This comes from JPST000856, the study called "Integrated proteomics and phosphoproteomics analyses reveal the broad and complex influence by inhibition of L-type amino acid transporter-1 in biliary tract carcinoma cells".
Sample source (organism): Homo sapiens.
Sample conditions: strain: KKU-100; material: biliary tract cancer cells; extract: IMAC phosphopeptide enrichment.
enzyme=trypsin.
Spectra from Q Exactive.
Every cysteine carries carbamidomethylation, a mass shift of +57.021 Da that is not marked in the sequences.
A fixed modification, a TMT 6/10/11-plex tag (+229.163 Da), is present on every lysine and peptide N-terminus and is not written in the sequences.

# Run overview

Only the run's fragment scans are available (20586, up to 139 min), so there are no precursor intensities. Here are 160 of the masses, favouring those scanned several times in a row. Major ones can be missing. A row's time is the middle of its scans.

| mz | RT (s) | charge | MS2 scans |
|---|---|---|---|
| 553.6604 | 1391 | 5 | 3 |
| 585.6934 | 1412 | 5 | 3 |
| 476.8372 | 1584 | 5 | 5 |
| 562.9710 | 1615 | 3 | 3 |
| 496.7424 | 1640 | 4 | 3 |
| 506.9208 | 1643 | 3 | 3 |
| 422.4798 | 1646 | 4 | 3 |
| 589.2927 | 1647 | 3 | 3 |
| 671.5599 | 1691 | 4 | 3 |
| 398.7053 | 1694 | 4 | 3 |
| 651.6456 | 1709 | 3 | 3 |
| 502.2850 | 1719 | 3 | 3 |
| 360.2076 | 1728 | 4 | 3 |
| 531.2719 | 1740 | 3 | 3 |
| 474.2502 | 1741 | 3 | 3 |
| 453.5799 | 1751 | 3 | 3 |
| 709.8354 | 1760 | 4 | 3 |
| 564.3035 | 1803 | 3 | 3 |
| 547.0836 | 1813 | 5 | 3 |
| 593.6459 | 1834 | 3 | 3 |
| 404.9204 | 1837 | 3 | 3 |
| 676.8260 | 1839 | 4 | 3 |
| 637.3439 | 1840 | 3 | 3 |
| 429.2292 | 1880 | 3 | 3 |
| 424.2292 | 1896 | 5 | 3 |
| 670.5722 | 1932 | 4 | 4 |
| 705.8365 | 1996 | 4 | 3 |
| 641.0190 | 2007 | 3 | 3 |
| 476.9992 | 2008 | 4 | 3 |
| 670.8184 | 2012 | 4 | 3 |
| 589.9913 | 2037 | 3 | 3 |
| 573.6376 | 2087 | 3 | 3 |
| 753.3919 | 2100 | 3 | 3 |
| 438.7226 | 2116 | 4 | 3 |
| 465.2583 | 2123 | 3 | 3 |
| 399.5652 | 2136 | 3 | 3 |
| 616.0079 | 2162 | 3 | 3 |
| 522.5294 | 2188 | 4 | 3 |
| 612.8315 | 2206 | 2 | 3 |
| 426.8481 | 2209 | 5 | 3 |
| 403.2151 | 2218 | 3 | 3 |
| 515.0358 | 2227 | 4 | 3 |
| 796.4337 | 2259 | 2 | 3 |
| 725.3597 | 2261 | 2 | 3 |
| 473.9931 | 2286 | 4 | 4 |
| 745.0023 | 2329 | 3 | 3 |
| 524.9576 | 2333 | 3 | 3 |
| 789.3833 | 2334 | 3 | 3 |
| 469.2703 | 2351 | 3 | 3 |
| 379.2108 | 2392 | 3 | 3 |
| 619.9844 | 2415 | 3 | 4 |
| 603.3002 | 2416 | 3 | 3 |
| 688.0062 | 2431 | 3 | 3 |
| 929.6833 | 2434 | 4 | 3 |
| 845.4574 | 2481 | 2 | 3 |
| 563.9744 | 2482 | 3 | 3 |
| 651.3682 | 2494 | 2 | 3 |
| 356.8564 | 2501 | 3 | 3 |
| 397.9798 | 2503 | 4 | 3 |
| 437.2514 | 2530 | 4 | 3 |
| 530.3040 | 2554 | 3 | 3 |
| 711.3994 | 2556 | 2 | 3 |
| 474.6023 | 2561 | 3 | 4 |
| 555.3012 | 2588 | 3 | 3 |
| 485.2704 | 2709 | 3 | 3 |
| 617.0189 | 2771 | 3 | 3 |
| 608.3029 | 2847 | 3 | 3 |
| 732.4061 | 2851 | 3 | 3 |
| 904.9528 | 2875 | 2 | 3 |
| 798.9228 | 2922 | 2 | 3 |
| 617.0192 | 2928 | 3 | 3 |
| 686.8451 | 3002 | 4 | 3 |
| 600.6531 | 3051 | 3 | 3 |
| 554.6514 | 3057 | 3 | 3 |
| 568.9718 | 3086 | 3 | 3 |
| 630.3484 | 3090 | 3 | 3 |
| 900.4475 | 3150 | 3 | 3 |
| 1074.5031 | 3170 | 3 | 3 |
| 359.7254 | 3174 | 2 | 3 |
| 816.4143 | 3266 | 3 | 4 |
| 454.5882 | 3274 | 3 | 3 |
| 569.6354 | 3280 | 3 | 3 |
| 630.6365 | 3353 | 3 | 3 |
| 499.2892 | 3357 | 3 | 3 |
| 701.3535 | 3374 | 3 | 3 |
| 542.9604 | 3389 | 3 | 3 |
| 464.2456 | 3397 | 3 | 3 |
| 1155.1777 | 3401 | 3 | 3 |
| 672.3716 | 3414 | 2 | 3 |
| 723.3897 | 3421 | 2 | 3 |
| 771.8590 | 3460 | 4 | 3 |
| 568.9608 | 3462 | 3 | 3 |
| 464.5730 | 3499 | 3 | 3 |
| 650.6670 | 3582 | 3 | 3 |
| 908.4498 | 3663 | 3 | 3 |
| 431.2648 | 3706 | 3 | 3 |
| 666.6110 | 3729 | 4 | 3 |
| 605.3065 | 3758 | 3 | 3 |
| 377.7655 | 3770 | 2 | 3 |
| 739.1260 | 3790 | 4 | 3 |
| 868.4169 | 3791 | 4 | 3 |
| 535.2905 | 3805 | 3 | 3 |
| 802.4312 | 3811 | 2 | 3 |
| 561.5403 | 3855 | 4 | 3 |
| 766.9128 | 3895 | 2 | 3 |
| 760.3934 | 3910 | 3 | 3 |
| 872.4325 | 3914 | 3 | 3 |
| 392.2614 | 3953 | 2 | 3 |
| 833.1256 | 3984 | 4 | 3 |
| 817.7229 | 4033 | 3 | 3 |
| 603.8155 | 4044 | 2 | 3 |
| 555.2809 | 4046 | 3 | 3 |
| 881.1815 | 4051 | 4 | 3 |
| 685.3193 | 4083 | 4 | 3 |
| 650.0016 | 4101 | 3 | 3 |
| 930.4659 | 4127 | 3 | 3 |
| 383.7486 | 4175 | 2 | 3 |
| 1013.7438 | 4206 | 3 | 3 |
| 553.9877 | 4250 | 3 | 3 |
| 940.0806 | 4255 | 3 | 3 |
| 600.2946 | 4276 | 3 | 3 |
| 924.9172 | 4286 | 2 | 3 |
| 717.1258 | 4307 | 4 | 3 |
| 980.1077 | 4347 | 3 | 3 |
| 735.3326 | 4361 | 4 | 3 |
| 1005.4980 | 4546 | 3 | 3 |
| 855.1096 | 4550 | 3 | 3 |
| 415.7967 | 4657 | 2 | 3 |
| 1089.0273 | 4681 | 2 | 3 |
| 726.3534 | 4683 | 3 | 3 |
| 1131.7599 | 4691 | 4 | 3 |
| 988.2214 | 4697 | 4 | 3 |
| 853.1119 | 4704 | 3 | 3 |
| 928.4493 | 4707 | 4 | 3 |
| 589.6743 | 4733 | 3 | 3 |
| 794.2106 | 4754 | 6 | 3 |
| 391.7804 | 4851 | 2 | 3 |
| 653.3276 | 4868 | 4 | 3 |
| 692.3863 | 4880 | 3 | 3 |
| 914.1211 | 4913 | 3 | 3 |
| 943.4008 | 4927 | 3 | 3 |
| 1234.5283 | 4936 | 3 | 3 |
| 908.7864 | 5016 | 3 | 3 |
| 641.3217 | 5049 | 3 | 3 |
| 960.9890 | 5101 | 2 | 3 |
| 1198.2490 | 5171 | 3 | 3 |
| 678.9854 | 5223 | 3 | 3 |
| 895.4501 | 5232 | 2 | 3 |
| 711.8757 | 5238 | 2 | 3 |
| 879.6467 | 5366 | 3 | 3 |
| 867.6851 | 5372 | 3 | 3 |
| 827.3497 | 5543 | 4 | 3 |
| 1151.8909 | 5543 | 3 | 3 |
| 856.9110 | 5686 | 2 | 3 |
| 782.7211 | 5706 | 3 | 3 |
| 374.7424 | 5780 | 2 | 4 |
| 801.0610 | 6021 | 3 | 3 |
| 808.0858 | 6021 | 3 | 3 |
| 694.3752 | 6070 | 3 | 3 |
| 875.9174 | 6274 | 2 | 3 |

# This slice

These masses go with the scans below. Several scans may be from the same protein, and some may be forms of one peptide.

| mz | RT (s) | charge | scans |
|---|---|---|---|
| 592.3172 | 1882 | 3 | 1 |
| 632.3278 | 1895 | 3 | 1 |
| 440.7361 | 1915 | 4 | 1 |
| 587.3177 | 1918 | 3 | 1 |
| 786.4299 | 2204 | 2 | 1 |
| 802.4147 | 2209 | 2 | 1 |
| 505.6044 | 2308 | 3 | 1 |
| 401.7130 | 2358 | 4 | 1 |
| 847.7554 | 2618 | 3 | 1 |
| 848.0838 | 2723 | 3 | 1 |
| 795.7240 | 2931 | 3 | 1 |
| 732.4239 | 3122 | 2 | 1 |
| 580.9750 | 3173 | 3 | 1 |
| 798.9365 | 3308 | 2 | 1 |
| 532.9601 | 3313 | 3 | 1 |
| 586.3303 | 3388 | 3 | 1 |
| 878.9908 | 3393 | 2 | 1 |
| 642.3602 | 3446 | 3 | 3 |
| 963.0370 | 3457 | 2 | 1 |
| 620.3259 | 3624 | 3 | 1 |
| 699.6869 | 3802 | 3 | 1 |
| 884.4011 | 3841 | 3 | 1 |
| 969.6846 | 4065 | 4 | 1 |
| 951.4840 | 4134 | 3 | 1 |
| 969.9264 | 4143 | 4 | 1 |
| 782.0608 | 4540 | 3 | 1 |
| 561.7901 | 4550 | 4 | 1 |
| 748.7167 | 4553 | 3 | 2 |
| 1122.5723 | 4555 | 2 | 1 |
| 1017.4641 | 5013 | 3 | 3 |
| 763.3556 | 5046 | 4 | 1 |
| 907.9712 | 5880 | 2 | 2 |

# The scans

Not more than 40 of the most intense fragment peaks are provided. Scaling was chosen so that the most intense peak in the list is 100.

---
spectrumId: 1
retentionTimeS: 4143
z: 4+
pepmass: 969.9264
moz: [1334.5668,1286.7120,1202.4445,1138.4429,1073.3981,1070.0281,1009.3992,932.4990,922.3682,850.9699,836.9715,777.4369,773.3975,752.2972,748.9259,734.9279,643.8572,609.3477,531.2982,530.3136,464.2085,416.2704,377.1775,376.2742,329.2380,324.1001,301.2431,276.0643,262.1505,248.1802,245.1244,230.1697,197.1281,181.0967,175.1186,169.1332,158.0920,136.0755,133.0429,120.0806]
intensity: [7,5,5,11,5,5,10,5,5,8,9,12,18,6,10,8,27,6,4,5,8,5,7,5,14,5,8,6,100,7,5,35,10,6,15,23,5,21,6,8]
Match: VSNQDSKS(ph)PLGFYCDQNPVESSM(ox)CQSN(deam)SR 0.90
Ion assignments: imm. F = 120.0806, imm. C(cam) = 133.0429, imm. Y = 136.0755, y1-NH3 = 158.0920, internal-PV-CO = 169.1332, y1 = 175.1186, internal-PV = 197.1281, cleaved tag = 230.1697, y2-NH3 = 245.1244, y2 = 262.1505, internal-CD = 276.0643, a1 = 301.2431, internal-YC = 324.1001, b1 = 329.2380, y3 = 377.1775, b2 = 416.2704, y4 = 464.2085, b3 = 530.3136, b7++ = 609.3477, b8-H3PO4++ = 643.8572, b10-H3PO4++ = 748.9259, y6 = 752.2972, b5 = 773.3975, b11-H3PO4++ = 777.4369, b12-H3PO4++ = 850.9699, y8-CH4SO = 922.3682, b13-H3PO4++ = 932.4990, y9-CH4SO = 1009.3992, b15-H3PO4++ = 1070.0281, y9 = 1073.3981, y10-CH4SO = 1138.4429, y10 = 1202.4445, b8-H3PO4 = 1286.7120, y12-CH4SO = 1334.5668

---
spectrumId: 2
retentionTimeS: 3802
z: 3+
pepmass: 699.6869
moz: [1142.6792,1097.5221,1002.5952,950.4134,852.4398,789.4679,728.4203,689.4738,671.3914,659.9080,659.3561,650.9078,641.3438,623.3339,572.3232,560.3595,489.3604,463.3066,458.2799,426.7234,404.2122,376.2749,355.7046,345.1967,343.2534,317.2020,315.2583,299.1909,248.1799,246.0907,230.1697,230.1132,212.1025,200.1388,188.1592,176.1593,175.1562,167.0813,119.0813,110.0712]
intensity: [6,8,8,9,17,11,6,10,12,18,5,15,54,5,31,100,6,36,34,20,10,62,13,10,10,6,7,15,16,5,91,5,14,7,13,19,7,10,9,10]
Match: LDNS(ph)PNMNITQPSK 0.99
Ion assignments: internal-PN = 212.1025, internal-TQ = 230.1132, cleaved tag = 230.1697, internal-NM = 246.0907, a1 = 315.2583, b1 = 343.2534, y1 = 376.2749, b2 = 458.2799, y2 = 463.3066, y3 = 560.3595, b3 = 572.3232, b4-H3PO4 = 641.3438, y4-NH3 = 671.3914, y5 = 789.4679, b6-H3PO4 = 852.4398, b6 = 950.4134, b8-H3PO4 = 1097.5221

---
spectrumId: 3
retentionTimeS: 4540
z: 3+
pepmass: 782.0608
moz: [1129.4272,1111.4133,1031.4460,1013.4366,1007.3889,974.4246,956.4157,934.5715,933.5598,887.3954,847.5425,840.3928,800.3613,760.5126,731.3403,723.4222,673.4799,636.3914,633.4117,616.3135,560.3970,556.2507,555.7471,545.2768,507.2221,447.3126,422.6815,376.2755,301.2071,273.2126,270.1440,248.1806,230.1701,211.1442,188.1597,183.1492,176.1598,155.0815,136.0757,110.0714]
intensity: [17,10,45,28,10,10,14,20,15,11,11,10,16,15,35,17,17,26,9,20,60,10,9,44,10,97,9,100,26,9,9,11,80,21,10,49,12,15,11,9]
Match: AEDADS(ph)SSGPLASSSLLAK 0.75 / AEDADSS(ph)SGPLASSSLLAK 0.20
Ion assignments under the best match: internal-GP = 155.0815, internal-PL-CO = 183.1492, internal-PL = 211.1442, cleaved tag = 230.1701, a1 = 273.2126, b1 = 301.2071, y1 = 376.2755, y2 = 447.3126, b3 = 545.2768, y3 = 560.3970, b4 = 616.3135, y4 = 673.4799, b5 = 731.3403, y5 = 760.5126, b6-H3PO4 = 800.3613, y6 = 847.5425, b7-H3PO4 = 887.3954, y7 = 934.5715, b8-H3PO4 = 974.4246, b9-H3PO4 = 1031.4460, b9-H2O = 1111.4133, b9 = 1129.4272

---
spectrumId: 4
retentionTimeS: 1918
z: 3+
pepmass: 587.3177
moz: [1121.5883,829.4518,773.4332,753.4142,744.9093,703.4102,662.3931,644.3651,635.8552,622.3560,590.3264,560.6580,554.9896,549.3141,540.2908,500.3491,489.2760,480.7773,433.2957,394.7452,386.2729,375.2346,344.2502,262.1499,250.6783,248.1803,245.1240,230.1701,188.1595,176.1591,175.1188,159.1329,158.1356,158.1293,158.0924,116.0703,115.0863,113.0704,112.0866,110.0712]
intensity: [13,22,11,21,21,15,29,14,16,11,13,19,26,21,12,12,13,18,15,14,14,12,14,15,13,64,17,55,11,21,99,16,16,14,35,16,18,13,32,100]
Match: RRPGHGS(ph)LTNISR 0.90
Ion assignments: imm. H = 110.0712, imm. R-NH3 = 112.0866, y1-NH3 = 158.0924, y1 = 175.1188, cleaved tag = 230.1701, y2-NH3 = 245.1240, y2 = 262.1499, y3 = 375.2346, b1 = 386.2729, y4 = 489.2760, y5 = 590.3264, b10-H3PO4++ = 644.3651, y6 = 703.4102, y8-H3PO4 = 829.4518

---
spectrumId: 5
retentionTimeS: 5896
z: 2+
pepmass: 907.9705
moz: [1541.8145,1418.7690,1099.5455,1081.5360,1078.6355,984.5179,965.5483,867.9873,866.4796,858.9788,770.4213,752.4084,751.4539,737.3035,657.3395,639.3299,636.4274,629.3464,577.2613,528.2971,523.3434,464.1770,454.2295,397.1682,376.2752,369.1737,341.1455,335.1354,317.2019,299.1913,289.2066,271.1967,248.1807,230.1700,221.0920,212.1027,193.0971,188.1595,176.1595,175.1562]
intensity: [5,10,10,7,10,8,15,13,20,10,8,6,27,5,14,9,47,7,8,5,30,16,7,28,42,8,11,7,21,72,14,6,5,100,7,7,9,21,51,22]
Match: S(ph)PNELVDDLFK 0.99
Ion assignments: cleaved tag = 230.1700, internal-PNE = 341.1455, a1 = 369.1737, y1 = 376.2752, b1 = 397.1682, internal-PNEL = 454.2295, y2 = 523.3434, y3 = 636.4274, b4-H3PO4 = 639.3299, b4 = 737.3035, y4 = 751.4539, b5-H3PO4 = 752.4084, precursor-H3PO4++ = 858.9788, y5 = 866.4796, y6 = 965.5483, y7 = 1078.6355, b8-H3PO4 = 1081.5360, y10 = 1418.7690

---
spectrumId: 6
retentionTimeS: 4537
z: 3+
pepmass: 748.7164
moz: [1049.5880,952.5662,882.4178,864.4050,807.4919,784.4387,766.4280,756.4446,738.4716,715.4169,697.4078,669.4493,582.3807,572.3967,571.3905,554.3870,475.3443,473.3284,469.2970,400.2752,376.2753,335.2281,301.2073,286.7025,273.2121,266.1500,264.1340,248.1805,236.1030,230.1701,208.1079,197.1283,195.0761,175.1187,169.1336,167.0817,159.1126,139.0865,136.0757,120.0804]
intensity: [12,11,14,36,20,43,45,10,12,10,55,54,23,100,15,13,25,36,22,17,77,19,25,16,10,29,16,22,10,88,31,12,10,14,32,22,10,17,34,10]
Match: AVS(ph)LDSPVSVGSS(ph)PPVK 0.80 / AVS(ph)LDSPVSVGS(ph)SPPVK 0.10 / AVS(ph)LDSPVS(ph)VGSSPPVK 0.05
Ion assignments under the best match: internal-PV-CO = 169.1336, internal-PV = 197.1283, cleaved tag = 230.1701, a1 = 273.2121, y3++ = 286.7025, b1 = 301.2073, y4++ = 335.2281, y1 = 376.2753, b2 = 400.2752, b3-H3PO4 = 469.2970, y2 = 475.3443, y3-H2O = 554.3870, y3 = 572.3967, b4-H3PO4 = 582.3807, y4 = 669.4493, b5-H3PO4 = 697.4078, y5-H3PO4 = 738.4716, b6-H3PO4 = 784.4387, b6-H2O = 864.4050, b6 = 882.4178

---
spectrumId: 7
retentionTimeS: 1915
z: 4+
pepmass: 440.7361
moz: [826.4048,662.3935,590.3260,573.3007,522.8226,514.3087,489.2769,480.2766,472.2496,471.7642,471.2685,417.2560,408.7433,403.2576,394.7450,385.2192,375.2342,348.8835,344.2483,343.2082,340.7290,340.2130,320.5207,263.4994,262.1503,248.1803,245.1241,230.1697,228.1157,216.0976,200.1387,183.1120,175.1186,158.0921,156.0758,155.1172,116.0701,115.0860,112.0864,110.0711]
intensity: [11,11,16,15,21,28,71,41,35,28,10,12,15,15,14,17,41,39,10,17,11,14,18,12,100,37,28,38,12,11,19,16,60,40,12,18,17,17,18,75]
Same neutral mass as scan 4, at another charge and at about the same time. Shared peaks include scan 4's y1, y2, y3, y4 and y5.
Match: RRPGHGS(ph)LTNISR 0.99
Ion assignments: imm. H = 110.0711, imm. R-NH3 = 112.0864, y1-NH3 = 158.0921, y1 = 175.1186, internal-TN = 216.0976, cleaved tag = 230.1697, y2-NH3 = 245.1241, y2 = 262.1503, b4-NH3++ = 340.2130, y3 = 375.2342, b5-NH3++ = 408.7433, b5++ = 417.2560, y4-H2O = 471.2685, y4-NH3 = 472.2496, b7-H3PO4++ = 480.2766, y4 = 489.2769, y5-NH3 = 573.3007, y5 = 590.3260

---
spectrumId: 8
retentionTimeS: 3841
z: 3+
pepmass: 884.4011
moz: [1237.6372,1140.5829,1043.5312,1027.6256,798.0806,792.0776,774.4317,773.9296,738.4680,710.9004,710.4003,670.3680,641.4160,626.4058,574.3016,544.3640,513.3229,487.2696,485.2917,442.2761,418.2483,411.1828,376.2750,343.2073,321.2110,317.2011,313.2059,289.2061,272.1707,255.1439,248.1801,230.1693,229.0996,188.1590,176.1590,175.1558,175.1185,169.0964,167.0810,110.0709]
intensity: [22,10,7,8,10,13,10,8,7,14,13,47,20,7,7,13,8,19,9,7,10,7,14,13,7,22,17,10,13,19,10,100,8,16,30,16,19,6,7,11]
Match: STS(ph)SSSDTM(ox)S(ph)TFKPMVAPR 0.10 / STS(ph)SSS(ph)DTM(ox)STFKPMVAPR 0.10 / STS(ph)SSSDT(ph)M(ox)STFKPMVAPR 0.10 / STS(ph)SS(ph)SDTM(ox)STFKPMVAPR 0.05
Ion assignments under the best match: y1 = 175.1185, cleaved tag = 230.1693, y2-NH3 = 255.1439, y2 = 272.1707, a1 = 289.2061, b1 = 317.2011, y3 = 343.2073, b2 = 418.2483, y4 = 442.2761, b3-H3PO4 = 487.2696, b4-H3PO4 = 574.3016, y6 = 670.3680, y7 = 1027.6256

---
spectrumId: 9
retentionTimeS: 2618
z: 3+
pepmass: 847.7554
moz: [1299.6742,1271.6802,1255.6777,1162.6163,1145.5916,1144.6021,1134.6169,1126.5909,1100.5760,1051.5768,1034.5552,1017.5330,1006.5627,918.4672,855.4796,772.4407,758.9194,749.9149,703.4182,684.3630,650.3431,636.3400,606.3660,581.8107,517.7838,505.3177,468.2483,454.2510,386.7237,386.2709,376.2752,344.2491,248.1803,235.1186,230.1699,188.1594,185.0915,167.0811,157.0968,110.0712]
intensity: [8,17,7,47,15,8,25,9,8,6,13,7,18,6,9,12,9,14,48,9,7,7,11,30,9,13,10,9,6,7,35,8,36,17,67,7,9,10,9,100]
Match: RNSNFSVQHPSSTS(ph)PTEK 0.90
Ion assignments: imm. H = 110.0712, internal-PS-CO = 157.0968, internal-PS-H2O = 167.0811, internal-PS = 185.0915, cleaved tag = 230.1699, internal-HP = 235.1186, y1 = 376.2752, b1 = 386.2709, y5-H3PO4++ = 386.7237, b6++ = 468.2483, y2 = 505.3177, b7++ = 517.7838, b8++ = 581.8107, y3 = 606.3660, b9++ = 650.3431, b4-NH3 = 684.3630, y4 = 703.4182, y5-H3PO4 = 772.4407, b6-NH3 = 918.4672, a7 = 1006.5627, b7-NH3 = 1017.5330, b7 = 1034.5552, a8 = 1134.6169, b8-H2O = 1144.6021, b8-NH3 = 1145.5916, b8 = 1162.6163, a9 = 1271.6802, b9 = 1299.6742

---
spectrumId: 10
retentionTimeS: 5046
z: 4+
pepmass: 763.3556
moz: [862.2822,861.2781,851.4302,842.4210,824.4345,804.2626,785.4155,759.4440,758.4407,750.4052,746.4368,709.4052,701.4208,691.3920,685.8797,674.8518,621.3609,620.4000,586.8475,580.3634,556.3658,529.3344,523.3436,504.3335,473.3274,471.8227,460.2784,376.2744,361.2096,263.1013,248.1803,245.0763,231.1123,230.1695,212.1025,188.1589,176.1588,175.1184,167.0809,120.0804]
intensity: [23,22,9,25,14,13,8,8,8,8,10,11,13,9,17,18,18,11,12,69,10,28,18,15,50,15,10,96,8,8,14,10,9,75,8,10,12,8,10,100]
Match: LKLEDDS(ph)EES(ph)DAEFDEGFK 0.90
Ion assignments: imm. F = 120.0804, cleaved tag = 230.1695, internal-ED = 245.0763, internal-FD = 263.1013, y1 = 376.2744, b4++ = 471.8227, y2 = 523.3436, b5++ = 529.3344, y3 = 580.3634, b6++ = 586.8475, b7-H3PO4++ = 621.3609, b8-H3PO4++ = 685.8797, y4-H2O = 691.3920, y4 = 709.4052, b9-H3PO4++ = 750.4052, y5 = 824.4345

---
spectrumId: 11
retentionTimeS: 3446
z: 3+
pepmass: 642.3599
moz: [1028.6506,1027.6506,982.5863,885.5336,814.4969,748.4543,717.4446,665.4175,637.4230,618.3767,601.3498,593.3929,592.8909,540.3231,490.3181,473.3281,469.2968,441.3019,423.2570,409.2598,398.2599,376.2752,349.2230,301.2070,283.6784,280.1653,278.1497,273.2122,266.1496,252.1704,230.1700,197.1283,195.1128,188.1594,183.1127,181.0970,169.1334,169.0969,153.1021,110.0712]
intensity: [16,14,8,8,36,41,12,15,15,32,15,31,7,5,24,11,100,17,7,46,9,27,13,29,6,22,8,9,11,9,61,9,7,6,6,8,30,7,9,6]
Match: APAPVT(ph)PPAPVQNK 0.99
Ion assignments: internal-PA = 169.0969, internal-PV-CO = 169.1334, internal-PP = 195.1128, internal-PV = 197.1283, cleaved tag = 230.1700, internal-PAP = 266.1496, a1 = 273.2122, b1 = 301.2070, y1 = 376.2752, b2 = 398.2599, a3 = 441.3019, b3 = 469.2968, y2 = 490.3181, y8++ = 540.3231, y3-NH3 = 601.3498, y3 = 618.3767, a5 = 637.4230, b5 = 665.4175, y4 = 717.4446, b6-H3PO4 = 748.4543, y5 = 814.4969, y6 = 885.5336, y7 = 982.5863

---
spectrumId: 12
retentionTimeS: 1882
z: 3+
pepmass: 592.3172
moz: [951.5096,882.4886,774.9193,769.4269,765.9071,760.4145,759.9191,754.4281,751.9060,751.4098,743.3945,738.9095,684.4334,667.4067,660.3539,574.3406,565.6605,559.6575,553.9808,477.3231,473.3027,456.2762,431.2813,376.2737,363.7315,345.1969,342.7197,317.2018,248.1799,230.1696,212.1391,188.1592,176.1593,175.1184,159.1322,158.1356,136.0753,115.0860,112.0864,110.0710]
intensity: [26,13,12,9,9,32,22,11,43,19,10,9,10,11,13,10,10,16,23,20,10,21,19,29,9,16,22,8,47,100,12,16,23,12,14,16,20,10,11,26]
Match: SRPRS(ph)QYNTK 0.95
Ion assignments: imm. R-NH3 = 112.0864, imm. Y = 136.0753, cleaved tag = 230.1696, b1 = 317.2018, b4++ = 363.7315, y1 = 376.2737, b2-NH3 = 456.2762, b2 = 473.3027, y2 = 477.3231, precursor-H3PO4+++ = 559.6575, y3-NH3 = 574.3406, y4 = 754.4281, y5 = 882.4886, y6-H3PO4 = 951.5096

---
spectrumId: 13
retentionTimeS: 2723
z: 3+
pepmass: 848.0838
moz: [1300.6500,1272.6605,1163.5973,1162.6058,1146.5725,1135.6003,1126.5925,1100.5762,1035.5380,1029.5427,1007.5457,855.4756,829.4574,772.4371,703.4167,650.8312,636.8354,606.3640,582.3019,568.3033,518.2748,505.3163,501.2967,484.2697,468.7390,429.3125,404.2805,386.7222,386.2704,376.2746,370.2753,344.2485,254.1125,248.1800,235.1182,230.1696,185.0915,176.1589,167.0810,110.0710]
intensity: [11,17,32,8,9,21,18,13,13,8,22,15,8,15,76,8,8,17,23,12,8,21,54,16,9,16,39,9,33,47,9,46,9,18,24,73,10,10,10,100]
Compared with scan 9, this peptide measures about 0.99 Da heavier. Shared peaks include scan 9's b1, y1, y2, y3 and y4.
Match: RN(deam)S(ph)NFSVQHPSSTSPTEK 0.50 / RNSNFSVQHPSSTS(ph)PTEK via the M+1 peak 0.30
Ion assignments under the best match: imm. H = 110.0710, internal-PS-H2O = 167.0810, internal-PS = 185.0915, cleaved tag = 230.1696, internal-HP = 235.1182, y1 = 376.2746, b1 = 386.2704, y5-H2O++ = 386.7222, b2-NH3 = 484.2697, b2 = 501.2967, y2 = 505.3163, y3 = 606.3640, y4 = 703.4167, y5-H2O = 772.4371, y9 = 1162.6058

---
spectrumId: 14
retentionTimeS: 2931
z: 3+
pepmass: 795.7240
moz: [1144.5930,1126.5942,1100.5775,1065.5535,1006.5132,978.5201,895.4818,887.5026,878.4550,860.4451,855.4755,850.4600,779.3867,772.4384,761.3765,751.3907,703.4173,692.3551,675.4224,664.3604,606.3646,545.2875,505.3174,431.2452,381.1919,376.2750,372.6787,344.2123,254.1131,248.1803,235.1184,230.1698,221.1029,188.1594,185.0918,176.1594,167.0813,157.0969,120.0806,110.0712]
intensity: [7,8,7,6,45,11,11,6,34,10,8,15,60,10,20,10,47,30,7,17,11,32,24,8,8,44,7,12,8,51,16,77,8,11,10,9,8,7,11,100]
Relative to scan 9, this peptide measures about 156.09 Da lighter. The peaks in common include that scan's y1, y2, y3 and y4. Moved by the same mass: that scan's b7 to 878.4550 (b6 here), b8 to 1006.5132 (b7 here).
Match: NSNFSVQHPSSTS(ph)PTEK 0.65 / NSNFSVQHPS(ph)STSPTEK 0.25
Ion assignments under the best match: imm. H = 110.0712, imm. F = 120.0806, internal-PS-CO = 157.0969, internal-PS-H2O = 167.0813, internal-PS = 185.0918, cleaved tag = 230.1698, internal-HP = 235.1184, b1 = 344.2123, y1 = 376.2750, b2 = 431.2452, y2 = 505.3174, b3 = 545.2875, y3 = 606.3646, a4 = 664.3604, b4 = 692.3551, y4 = 703.4173, a5 = 751.3907, b5-H2O = 761.3765, y5-H3PO4 = 772.4384, b5 = 779.3867, a6 = 850.4600, b6-H2O = 860.4451, b6 = 878.4550, a7 = 978.5201, b7 = 1006.5132, y9-H3PO4 = 1144.5930

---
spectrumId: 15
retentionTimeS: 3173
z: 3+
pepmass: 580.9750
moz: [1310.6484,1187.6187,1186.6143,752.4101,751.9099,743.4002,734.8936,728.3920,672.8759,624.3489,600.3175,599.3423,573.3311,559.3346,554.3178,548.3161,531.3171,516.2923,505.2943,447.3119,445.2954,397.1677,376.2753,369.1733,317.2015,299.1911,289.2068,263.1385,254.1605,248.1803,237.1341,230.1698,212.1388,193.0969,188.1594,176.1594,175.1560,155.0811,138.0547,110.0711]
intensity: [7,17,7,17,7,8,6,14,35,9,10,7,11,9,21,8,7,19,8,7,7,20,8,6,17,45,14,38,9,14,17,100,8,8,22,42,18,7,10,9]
Match: S(ph)PGETSKPRPF 0.98
Ion assignments: cleaved tag = 230.1698, y2 = 263.1385, a1 = 369.1733, b1 = 397.1677, y4 = 516.2923, y7++ = 531.3171, precursor-H3PO4+++ = 548.3161, y9++ = 624.3489, y10++ = 672.8759

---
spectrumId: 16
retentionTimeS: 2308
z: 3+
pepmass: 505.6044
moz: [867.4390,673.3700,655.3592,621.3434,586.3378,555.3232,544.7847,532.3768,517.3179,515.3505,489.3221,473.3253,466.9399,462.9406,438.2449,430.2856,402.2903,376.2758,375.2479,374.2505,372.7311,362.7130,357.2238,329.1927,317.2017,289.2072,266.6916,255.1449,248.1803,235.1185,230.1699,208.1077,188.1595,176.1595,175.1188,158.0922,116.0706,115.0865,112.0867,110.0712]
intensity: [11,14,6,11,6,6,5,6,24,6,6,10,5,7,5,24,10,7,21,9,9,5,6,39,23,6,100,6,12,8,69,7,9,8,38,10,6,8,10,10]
Match: SLSSS(ph)PDKR 0.70 / SLSS(ph)SPDKR 0.30
Ion assignments under the best match: imm. R-NH3 = 112.0867, y1-NH3 = 158.0922, y1 = 175.1188, cleaved tag = 230.1699, y2++ = 266.6916, a1 = 289.2072, b1 = 317.2017, y4++ = 372.7311, a2 = 402.2903, b2 = 430.2856, a3 = 489.3221, y2-NH3 = 515.3505, b3 = 517.3179, y2 = 532.3768, b4-H2O = 586.3378, b5-H3PO4 = 673.3700

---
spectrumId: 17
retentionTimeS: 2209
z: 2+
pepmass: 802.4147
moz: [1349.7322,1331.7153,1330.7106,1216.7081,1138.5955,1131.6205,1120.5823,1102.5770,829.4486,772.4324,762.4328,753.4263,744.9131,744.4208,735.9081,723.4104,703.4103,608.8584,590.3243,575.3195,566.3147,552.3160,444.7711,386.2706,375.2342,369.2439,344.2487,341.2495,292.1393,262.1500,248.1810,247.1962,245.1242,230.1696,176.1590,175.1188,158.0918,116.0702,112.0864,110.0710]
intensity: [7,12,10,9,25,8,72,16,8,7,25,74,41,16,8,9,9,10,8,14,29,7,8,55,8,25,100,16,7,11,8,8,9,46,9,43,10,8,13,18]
Against scan 7, the neutral mass is about 156.10 Da lighter. The peaks in common include scan 7's y1, y2, y3 and y5.
Match: RPGHGS(ph)LTNISR 0.98
Ion assignments: imm. H = 110.0710, imm. R-NH3 = 112.0864, y1-NH3 = 158.0918, y1 = 175.1188, cleaved tag = 230.1696, y2-NH3 = 245.1242, y2 = 262.1500, internal-PGH = 292.1393, y3 = 375.2342, b1 = 386.2706, b9-H3PO4++ = 566.3147, y5 = 590.3243, y6 = 703.4103, precursor-H3PO4++ = 753.4263, y7-H3PO4 = 772.4324, y8-H3PO4 = 829.4486, y11-H3PO4 = 1120.5823, b9-H3PO4 = 1131.6205

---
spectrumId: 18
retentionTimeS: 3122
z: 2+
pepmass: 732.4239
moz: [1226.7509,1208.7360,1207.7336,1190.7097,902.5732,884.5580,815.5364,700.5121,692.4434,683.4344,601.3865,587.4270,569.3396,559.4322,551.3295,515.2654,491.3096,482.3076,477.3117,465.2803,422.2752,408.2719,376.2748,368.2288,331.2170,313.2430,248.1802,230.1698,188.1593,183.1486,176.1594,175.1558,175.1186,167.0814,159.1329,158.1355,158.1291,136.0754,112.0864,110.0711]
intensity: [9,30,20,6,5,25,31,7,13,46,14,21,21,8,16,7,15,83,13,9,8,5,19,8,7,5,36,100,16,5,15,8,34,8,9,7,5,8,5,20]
Match: KIDS(ph)PPIR 0.99
Ion assignments: imm. R-NH3 = 112.0864, y1 = 175.1186, cleaved tag = 230.1698, y3-NH3 = 368.2288, y4-NH3 = 465.2803, y4 = 482.3076, b5-H3PO4++ = 491.3096, y5-H3PO4 = 551.3295, a1 = 559.4322, b1 = 587.4270, precursor-H3PO4++ = 683.4344, b2 = 700.5121, b3 = 815.5364, b4-H3PO4 = 884.5580

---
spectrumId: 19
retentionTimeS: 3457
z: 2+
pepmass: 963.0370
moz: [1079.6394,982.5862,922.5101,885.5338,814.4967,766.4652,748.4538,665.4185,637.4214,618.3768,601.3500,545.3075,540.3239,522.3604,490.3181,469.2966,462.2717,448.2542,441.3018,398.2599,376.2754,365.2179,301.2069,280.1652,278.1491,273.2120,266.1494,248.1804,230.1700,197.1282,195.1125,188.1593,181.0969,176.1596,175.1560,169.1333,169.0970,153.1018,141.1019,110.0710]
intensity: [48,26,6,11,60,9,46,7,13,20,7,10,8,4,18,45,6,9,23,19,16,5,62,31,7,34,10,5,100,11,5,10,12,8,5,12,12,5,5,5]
Same neutral mass as scan 11, at another charge and at about the same time. Recurring here: scan 11's b5, y1, y2, y3, y5, y6, y7 and y8++.
Match: APAPVT(ph)PPAPVQNK 0.99
Ion assignments: internal-PA-CO = 141.1019, internal-PA = 169.0970, internal-PV-CO = 169.1333, internal-PP = 195.1125, internal-PV = 197.1282, cleaved tag = 230.1700, internal-PAP = 266.1494, a1 = 273.2120, b1 = 301.2069, internal-PAPV = 365.2179, y1 = 376.2754, b2 = 398.2599, a3 = 441.3018, internal-PPAPV = 462.2717, b3 = 469.2966, y2 = 490.3181, y8++ = 540.3239, y3-NH3 = 601.3500, y3 = 618.3768, a5 = 637.4214, b5 = 665.4185, b6-H3PO4 = 748.4538, y5 = 814.4967, y6 = 885.5338, y7 = 982.5862, y8 = 1079.6394

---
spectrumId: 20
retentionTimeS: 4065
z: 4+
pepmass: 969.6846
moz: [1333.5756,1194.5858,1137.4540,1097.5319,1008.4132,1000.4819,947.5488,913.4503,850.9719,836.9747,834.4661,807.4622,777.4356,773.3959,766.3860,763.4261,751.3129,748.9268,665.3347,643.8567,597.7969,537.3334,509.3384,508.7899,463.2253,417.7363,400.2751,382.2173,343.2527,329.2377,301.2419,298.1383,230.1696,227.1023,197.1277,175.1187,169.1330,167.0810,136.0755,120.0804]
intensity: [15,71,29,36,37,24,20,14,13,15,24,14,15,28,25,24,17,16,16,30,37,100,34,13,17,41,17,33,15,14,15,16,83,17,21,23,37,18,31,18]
Against scan 1, this peptide measures about 0.97 Da lighter. Recurring here: that scan's b1, b5 and y1. Shifted by that mass: that scan's y6 to 751.3129.
Match: VSNQDSKS(ph)PLGFYCDQNPVESSM(ox)CQSNSR 0.70 / VSNQDS(ph)KSPLGFYCDQNPVESSM(ox)CQSNSR 0.15
Ion assignments under the best match: imm. F = 120.0804, imm. Y = 136.0755, y1 = 175.1187, cleaved tag = 230.1696, a1 = 301.2419, b1 = 329.2377, y4 = 463.2253, b8-H3PO4++ = 643.8567, b10-H3PO4++ = 748.9268, y6 = 751.3129, b5 = 773.3959, b11-H3PO4++ = 777.4356, b12-H3PO4++ = 850.9719, y9-CH4SO = 1008.4132, y10-CH4SO = 1137.4540, y12-CH4SO = 1333.5756

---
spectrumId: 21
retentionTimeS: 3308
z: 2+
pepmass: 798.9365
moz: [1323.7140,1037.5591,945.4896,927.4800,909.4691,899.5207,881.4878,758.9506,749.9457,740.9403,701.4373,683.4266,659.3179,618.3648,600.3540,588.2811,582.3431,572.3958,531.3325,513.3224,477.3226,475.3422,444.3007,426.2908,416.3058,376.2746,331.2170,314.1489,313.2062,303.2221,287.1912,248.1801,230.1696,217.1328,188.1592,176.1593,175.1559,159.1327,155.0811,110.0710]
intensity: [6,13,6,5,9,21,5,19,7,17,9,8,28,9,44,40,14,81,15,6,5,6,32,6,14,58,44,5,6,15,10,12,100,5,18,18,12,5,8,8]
Match: TLSSPT(ph)EPVK 0.65 / TLSS(ph)PTEPVK 0.30
Ion assignments under the best match: cleaved tag = 230.1696, a1 = 303.2221, b1 = 331.2170, y1 = 376.2746, a2 = 416.3058, b2-H2O = 426.2908, b2 = 444.3007, y2 = 475.3422, b3-H2O = 513.3224, b3 = 531.3325, y3 = 572.3958, b4-H2O = 600.3540, b4 = 618.3648, y4-H2O = 683.4266, y4 = 701.4373, precursor-H3PO4++ = 749.9457

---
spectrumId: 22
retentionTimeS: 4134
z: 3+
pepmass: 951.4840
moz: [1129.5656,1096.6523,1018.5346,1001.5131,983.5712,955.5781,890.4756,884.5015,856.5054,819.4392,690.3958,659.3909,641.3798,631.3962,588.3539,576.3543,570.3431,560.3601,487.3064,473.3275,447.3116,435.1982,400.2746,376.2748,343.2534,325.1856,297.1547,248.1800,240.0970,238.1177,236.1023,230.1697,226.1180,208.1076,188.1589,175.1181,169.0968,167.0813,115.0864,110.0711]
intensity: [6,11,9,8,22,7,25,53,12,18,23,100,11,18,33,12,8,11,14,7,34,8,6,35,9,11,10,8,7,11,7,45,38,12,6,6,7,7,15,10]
Match: LGSTAPQVLSTSS(ph)PAQQAENEAK 0.55 / LGSTAPQVLS(ph)TSSPAQQAENEAK 0.20 / LGSTAPQVLSTS(ph)SPAQQAENEAK 0.15 / LGSTAPQVLST(ph)SSPAQQAENEAK 0.10
Ion assignments under the best match: internal-AP = 169.0968, internal-PQ = 226.1180, cleaved tag = 230.1697, internal-APQ = 297.1547, internal-PQV = 325.1856, b1 = 343.2534, y1 = 376.2748, b2 = 400.2746, y2 = 447.3116, b3 = 487.3064, a4 = 560.3601, b4-H2O = 570.3431, y3 = 576.3543, b4 = 588.3539, a5 = 631.3962, b5-H2O = 641.3798, b5 = 659.3909, y4 = 690.3958, y5 = 819.4392, a7 = 856.5054, b7 = 884.5015, y6 = 890.4756, a8 = 955.5781, b8 = 983.5712, y7-NH3 = 1001.5131, y7 = 1018.5346, b9 = 1096.6523, y8-NH3 = 1129.5656

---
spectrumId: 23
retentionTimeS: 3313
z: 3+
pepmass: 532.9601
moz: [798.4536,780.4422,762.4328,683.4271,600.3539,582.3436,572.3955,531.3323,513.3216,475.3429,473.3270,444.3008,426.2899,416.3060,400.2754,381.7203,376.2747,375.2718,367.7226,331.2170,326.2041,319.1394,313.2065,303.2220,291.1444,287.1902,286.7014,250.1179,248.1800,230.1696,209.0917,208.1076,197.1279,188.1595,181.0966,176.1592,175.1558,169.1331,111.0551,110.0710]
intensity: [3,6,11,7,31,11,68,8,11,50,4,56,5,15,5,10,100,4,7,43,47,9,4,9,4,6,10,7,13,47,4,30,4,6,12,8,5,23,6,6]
Match: TLSS(ph)PTEPVK 0.95
Ion assignments: internal-PV-CO = 169.1331, internal-PV = 197.1279, cleaved tag = 230.1696, y3++ = 286.7014, a1 = 303.2220, b1 = 331.2170, y1 = 376.2747, a2 = 416.3060, b2-H2O = 426.2899, b2 = 444.3008, y2 = 475.3429, b3-H2O = 513.3216, b3 = 531.3323, y3 = 572.3955, b4-H3PO4 = 600.3539, y4-H2O = 683.4271, b6-H3PO4 = 798.4536

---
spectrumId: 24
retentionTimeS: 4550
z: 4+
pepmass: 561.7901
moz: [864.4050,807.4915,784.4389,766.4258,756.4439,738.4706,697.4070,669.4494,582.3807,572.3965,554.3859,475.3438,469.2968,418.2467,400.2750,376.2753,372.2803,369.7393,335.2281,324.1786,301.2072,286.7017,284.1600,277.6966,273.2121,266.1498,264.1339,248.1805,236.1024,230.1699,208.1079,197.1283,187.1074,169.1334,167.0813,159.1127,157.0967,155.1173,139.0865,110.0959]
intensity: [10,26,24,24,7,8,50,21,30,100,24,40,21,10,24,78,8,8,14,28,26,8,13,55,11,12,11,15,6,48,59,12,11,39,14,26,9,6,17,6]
Match: AVS(ph)LDSPVSVGSS(ph)PPVK 0.95
Ion assignments: internal-VG = 157.0967, internal-VS-CO = 159.1127, internal-PV-CO = 169.1334, internal-VS = 187.1074, internal-PV = 197.1283, cleaved tag = 230.1699, internal-SPV-H2O = 266.1498, a1 = 273.2121, internal-SPV = 284.1600, y3++ = 286.7017, b1 = 301.2072, y4++ = 335.2281, y5-H3PO4++ = 369.7393, a2 = 372.2803, y1 = 376.2753, b2 = 400.2750, b3-H3PO4 = 469.2968, y2 = 475.3438, y3-H2O = 554.3859, y3 = 572.3965, b4-H3PO4 = 582.3807, y4 = 669.4494, b5-H3PO4 = 697.4070, y5-H3PO4 = 738.4706, b6-H3PO4 = 784.4389, b6-H2O = 864.4050

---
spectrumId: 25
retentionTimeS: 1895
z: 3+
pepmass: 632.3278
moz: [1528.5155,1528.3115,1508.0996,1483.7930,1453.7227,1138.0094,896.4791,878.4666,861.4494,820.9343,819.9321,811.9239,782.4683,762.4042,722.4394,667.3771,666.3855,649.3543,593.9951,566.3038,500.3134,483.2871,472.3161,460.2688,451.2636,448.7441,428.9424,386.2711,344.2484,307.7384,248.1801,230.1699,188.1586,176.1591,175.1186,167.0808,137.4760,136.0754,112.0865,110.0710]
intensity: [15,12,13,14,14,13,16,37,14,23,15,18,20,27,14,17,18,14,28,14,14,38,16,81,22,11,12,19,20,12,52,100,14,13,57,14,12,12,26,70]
Match: RNPS(ph)PDHSYKR 0.90 / RNPSPDHS(ph)YKR 0.10
Ion assignments under the best match: imm. H = 110.0710, imm. R-NH3 = 112.0865, imm. Y = 136.0754, y1 = 175.1186, cleaved tag = 230.1699, b1 = 386.2711, y5-H2O++ = 451.2636, y5++ = 460.2688, a2 = 472.3161, b2-NH3 = 483.2871, b2 = 500.3134, y7++ = 566.3038, b4-H3PO4 = 666.3855, y4 = 782.4683, b6-H3PO4 = 878.4666

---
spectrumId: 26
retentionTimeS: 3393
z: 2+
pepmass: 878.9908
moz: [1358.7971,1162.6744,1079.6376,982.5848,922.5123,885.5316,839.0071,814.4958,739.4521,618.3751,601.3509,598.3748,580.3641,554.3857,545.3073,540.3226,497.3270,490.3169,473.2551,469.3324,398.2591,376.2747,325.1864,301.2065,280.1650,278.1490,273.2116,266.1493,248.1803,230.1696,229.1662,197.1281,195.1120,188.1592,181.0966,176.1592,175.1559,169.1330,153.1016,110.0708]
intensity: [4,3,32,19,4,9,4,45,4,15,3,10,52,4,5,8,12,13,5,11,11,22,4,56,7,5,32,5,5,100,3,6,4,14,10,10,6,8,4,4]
Compared with scan 11, this peptide measures about 168.09 Da lighter. The peaks in common include that scan's b2, y1, y2, y3, y5, y6, y7 and y8++. Moved by the same mass: scan 11's b5 to 497.3270 (b3 here).
Match: APVT(ph)PPAPVQNK 0.99
Ion assignments: internal-PV-CO = 169.1330, internal-PP = 195.1120, internal-PV = 197.1281, cleaved tag = 230.1696, internal-PPA = 266.1493, a1 = 273.2116, b1 = 301.2065, internal-PVQ = 325.1864, y1 = 376.2747, b2 = 398.2591, a3 = 469.3324, y2 = 490.3169, b3 = 497.3270, y8++ = 540.3226, b4-H3PO4 = 580.3641, y3-NH3 = 601.3509, y3 = 618.3751, y5 = 814.4958, y6 = 885.5316, y7 = 982.5848, y8 = 1079.6376, y9-H3PO4 = 1162.6744, y11-H3PO4 = 1358.7971

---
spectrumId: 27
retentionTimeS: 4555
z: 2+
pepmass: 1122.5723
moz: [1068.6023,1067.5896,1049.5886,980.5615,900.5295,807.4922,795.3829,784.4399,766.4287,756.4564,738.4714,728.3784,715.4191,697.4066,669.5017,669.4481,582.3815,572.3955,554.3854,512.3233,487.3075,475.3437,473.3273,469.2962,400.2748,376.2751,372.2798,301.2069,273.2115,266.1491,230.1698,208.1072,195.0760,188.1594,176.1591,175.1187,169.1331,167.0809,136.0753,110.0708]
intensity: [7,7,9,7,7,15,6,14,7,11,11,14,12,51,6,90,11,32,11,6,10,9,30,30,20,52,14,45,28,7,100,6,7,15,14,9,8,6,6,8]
Match: AVSLDS(ph)PVSVGSS(ph)PPVK 0.45 / AVS(ph)LDSPVSVGSS(ph)PPVK 0.40
Ion assignments under the best match: cleaved tag = 230.1698, a1 = 273.2115, b1 = 301.2069, a2 = 372.2798, y1 = 376.2751, b2 = 400.2748, b3-H2O = 469.2962, y2 = 475.3437, b3 = 487.3075, y3-H2O = 554.3854, y3 = 572.3955, b4-H2O = 582.3815, y4 = 669.4481, b5-H2O = 697.4066, b5 = 715.4191, y5-H3PO4 = 738.4714, b6-H3PO4 = 784.4399, b8-H3PO4 = 980.5615, b9-H3PO4 = 1067.5896, b9-H3PO4 M+1 = 1068.6023

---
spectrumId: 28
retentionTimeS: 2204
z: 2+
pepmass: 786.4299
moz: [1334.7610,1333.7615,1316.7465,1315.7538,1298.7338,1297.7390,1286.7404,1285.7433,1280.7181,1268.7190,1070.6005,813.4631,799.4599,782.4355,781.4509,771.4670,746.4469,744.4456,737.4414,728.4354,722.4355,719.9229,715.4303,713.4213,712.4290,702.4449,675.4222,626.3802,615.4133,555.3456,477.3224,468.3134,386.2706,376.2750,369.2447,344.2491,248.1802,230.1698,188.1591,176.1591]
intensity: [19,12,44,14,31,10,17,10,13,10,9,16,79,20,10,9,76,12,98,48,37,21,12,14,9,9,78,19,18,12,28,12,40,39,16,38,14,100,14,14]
Match: RVSASS(ph)PTTK 0.95
Ion assignments: cleaved tag = 230.1698, y1 = 376.2750, b1 = 386.2706, b2-NH3 = 468.3134, y2 = 477.3224, b3-NH3 = 555.3456, b4-NH3 = 626.3802, y4 = 675.4222, b5-H2O = 712.4290, b5-NH3 = 713.4213, precursor-H3PO4++ = 737.4414, y5-H3PO4 = 744.4456, b6-H3PO4 = 799.4599

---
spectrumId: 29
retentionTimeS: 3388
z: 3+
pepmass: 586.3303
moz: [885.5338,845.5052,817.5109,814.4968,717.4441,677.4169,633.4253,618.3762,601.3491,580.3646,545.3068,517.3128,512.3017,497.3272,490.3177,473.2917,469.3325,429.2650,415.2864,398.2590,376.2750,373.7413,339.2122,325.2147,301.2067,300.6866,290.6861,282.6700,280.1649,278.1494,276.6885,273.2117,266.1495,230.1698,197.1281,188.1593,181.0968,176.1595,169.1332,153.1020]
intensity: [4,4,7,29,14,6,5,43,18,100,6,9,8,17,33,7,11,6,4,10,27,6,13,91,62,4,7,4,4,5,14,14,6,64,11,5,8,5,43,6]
The same neutral mass as scan 26, at another charge and at about the same time. Recurring here: scan 26's b1, b2, b3, y1, y2, y3, y5 and y6.
Match: APVT(ph)PPAPVQNK 0.99
Ion assignments: internal-PV-CO = 169.1332, internal-PV = 197.1281, cleaved tag = 230.1698, internal-PPA = 266.1495, a1 = 273.2117, b1 = 301.2067, y1 = 376.2750, b2 = 398.2590, a3 = 469.3325, y2-NH3 = 473.2917, y2 = 490.3177, b3 = 497.3272, b4-H3PO4 = 580.3646, y3-NH3 = 601.3491, y3 = 618.3762, b5-H3PO4 = 677.4169, y4 = 717.4441, y5 = 814.4968, b7-H3PO4 = 845.5052, y6 = 885.5338

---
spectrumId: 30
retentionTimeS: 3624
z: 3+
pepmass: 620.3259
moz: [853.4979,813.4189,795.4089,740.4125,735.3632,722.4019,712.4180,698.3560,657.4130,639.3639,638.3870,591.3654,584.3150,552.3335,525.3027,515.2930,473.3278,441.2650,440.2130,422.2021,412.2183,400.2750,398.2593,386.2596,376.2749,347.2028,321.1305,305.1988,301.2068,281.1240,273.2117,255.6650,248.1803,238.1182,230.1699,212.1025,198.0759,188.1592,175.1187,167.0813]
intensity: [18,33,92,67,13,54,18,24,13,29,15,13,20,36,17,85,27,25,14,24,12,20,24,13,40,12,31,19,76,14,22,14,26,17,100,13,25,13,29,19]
Match: APPGSTLLPNS(ph)PAATR 0.99
Ion assignments: y1 = 175.1187, internal-PN = 212.1025, cleaved tag = 230.1699, a1 = 273.2117, b1 = 301.2068, y3 = 347.2028, b2 = 398.2593, internal-PPGST = 440.2130, y5 = 515.2930, b4 = 552.3335, y6-H3PO4 = 584.3150, b5 = 639.3639, y7-H3PO4 = 698.3560, a6 = 712.4180, b6-H2O = 722.4019, b6 = 740.4125, y8-H3PO4 = 795.4089, b7 = 853.4979

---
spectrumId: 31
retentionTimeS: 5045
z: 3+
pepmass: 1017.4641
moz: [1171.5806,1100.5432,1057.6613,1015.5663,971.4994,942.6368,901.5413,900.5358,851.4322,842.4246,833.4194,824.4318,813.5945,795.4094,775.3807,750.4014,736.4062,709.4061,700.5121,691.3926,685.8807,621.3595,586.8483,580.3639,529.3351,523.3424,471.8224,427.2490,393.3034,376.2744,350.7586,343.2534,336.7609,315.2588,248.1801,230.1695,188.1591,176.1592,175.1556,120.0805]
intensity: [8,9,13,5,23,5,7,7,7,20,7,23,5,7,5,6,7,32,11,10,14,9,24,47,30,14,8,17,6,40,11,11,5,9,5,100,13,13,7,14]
Same neutral mass as scan 10, at another charge and at about the same time. The peaks in common include scan 10's b4++, b5++, b6++, y1, y2, y3, y4 and y5.
Match: LKLEDDS(ph)EES(ph)DAEFDEGFK 0.99
Ion assignments: imm. F = 120.0805, cleaved tag = 230.1695, a1 = 315.2588, b1 = 343.2534, b2++ = 350.7586, y1 = 376.2744, b4++ = 471.8224, y2 = 523.3424, b5++ = 529.3351, y3 = 580.3639, b6++ = 586.8483, b7-H3PO4++ = 621.3595, b8-H3PO4++ = 685.8807, y4-H2O = 691.3926, b2 = 700.5121, y4 = 709.4061, b9-H3PO4++ = 750.4014, b3 = 813.5945, y5 = 824.4318, b4 = 942.6368, y6 = 971.4994, b5 = 1057.6613, y7 = 1100.5432, y8 = 1171.5806

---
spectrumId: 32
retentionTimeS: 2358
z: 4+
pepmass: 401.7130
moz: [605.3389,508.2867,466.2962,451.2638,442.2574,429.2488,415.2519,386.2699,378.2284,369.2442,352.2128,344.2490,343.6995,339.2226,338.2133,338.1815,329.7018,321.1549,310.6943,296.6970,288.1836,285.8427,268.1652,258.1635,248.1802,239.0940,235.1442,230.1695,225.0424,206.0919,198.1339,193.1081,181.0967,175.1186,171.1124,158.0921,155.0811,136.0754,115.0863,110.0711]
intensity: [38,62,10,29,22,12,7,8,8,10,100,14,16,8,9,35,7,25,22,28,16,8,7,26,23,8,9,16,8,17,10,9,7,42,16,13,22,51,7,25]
Match: RPGHGSLTNIS(ph)R 0.35 / RPGHGSLT(ph)NISR 0.15 / RPGHGS(ph)LTNISR 0.10
Ion assignments under the best match: imm. H = 110.0711, y1-NH3 = 158.0921, y1 = 175.1186, cleaved tag = 230.1695, b1 = 386.2699, b2-NH3 = 466.2962

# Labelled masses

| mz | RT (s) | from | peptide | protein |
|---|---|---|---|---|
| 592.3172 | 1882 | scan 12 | SRPRS(ph)QYNTK | SRGAP1 |
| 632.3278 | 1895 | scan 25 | RNPS(ph)PDHSYKR (site uncertain) | ZRSR2 |
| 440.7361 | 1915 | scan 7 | RRPGHGS(ph)LTNISR | SRGAP1 |
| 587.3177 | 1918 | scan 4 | RRPGHGS(ph)LTNISR | SRGAP1 |
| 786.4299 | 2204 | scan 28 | RVSASS(ph)PTTK | PHF20 |
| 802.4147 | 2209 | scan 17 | RPGHGS(ph)LTNISR | SRGAP1 |
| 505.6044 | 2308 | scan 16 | SLSSS(ph)PDKR (site uncertain) | PHF20 |
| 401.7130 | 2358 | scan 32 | RPGHGSLTNIS(ph)R (only a guess) | SRGAP1, if the peptide is right |
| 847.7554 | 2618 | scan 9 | RNSNFSVQHPSSTS(ph)PTEK | ERCC6 |
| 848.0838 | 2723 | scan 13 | RN(deam)S(ph)NFSVQHPSSTSPTEK (uncertain) | ERCC6, if the peptide is right |
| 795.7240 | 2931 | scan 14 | NSNFSVQHPSSTS(ph)PTEK (site uncertain) | ERCC6 |
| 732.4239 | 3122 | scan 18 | KIDS(ph)PPIR | SRGAP1 |
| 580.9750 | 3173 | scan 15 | S(ph)PGETSKPRPF | NSFL1C |
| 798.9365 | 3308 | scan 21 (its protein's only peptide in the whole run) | TLSSPT(ph)EPVK (site uncertain) | PSMB10 (rests on one peptide) |
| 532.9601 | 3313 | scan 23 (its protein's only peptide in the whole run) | TLSS(ph)PTEPVK | PSMB10 (rests on one peptide) |
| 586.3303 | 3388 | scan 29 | APVT(ph)PPAPVQNK | ERCC6 |
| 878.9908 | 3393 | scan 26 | APVT(ph)PPAPVQNK | ERCC6 |
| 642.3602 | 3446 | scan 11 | APAPVT(ph)PPAPVQNK | ERCC6 |
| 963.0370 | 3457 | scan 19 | APAPVT(ph)PPAPVQNK | ERCC6 |
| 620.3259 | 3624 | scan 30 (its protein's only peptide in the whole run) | APPGSTLLPNS(ph)PAATR | HELZ2 (rests on one peptide) |
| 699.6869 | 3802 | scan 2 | LDNS(ph)PNMNITQPSK | NCOA3 |
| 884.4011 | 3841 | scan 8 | STS(ph)SSSDTM(ox)S(ph)TFKPMVAPR (only a guess) | SRGAP1, if the peptide is right |
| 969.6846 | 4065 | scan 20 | VSNQDSKS(ph)PLGFYCDQNPVESSM(ox)CQSNSR (site uncertain) | NCOA3 |
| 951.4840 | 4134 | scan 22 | LGSTAPQVLSTSS(ph)PAQQAENEAK (site uncertain) | NSFL1C |
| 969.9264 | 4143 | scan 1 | VSNQDSKS(ph)PLGFYCDQNPVESSM(ox)CQSN(deam)SR | NCOA3 |
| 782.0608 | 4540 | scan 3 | AEDADS(ph)SSGPLASSSLLAK (site uncertain) | ERCC6 |
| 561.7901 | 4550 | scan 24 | AVS(ph)LDSPVSVGSS(ph)PPVK | NCOA3 |
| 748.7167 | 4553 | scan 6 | AVS(ph)LDSPVSVGSS(ph)PPVK (site uncertain) | NCOA3 |
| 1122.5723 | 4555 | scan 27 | AVSLDS(ph)PVSVGSS(ph)PPVK (site uncertain) | NCOA3 |
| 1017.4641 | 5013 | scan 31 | LKLEDDS(ph)EES(ph)DAEFDEGFK | ERCC6 |
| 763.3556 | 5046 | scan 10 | LKLEDDS(ph)EES(ph)DAEFDEGFK | ERCC6 |
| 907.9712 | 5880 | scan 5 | S(ph)PNELVDDLFK | NSFL1C |

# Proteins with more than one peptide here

- Scans 1, 2, 6, 20, 24 and 27: 3 peptides of Nuclear receptor coactivator 3 (NCOA3, Q9Y6Q9). These scans cover residues 548-590 and 855-871 of its 1424 residues.
- Scans 3, 9, 10, 11, 14, 19, 26, 29 and 31: 6 peptides of DNA excision repair protein ERCC-6 (ERCC6, Q03468). These scans cover residues 298-311, 480-498, 1335-1352 and 1374-1392 of its 1493 residues. Scan 13 may belong here too.
- Scans 4, 7, 12, 17 and 18: 4 peptides of SLIT-ROBO Rho GTPase-activating protein 1 (SRGAP1, Q7Z6B7). These scans cover residues 493-502, 911-923 and 929-936 of its 1085 residues. Scans 8 and 32 may belong here too.
- Scans 5, 15 and 22: 3 peptides of NSFL1 cofactor p47 (NSFL1C, Q9UNZ2). These scans cover residues 114-124, 140-150 and 260-282 of its 370 residues.
- Scans 16 and 28: 2 peptides of PHD finger protein 20 (PHF20, Q9BVI0). These scans cover residues 155-163 and 514-523 of its 1012 residues.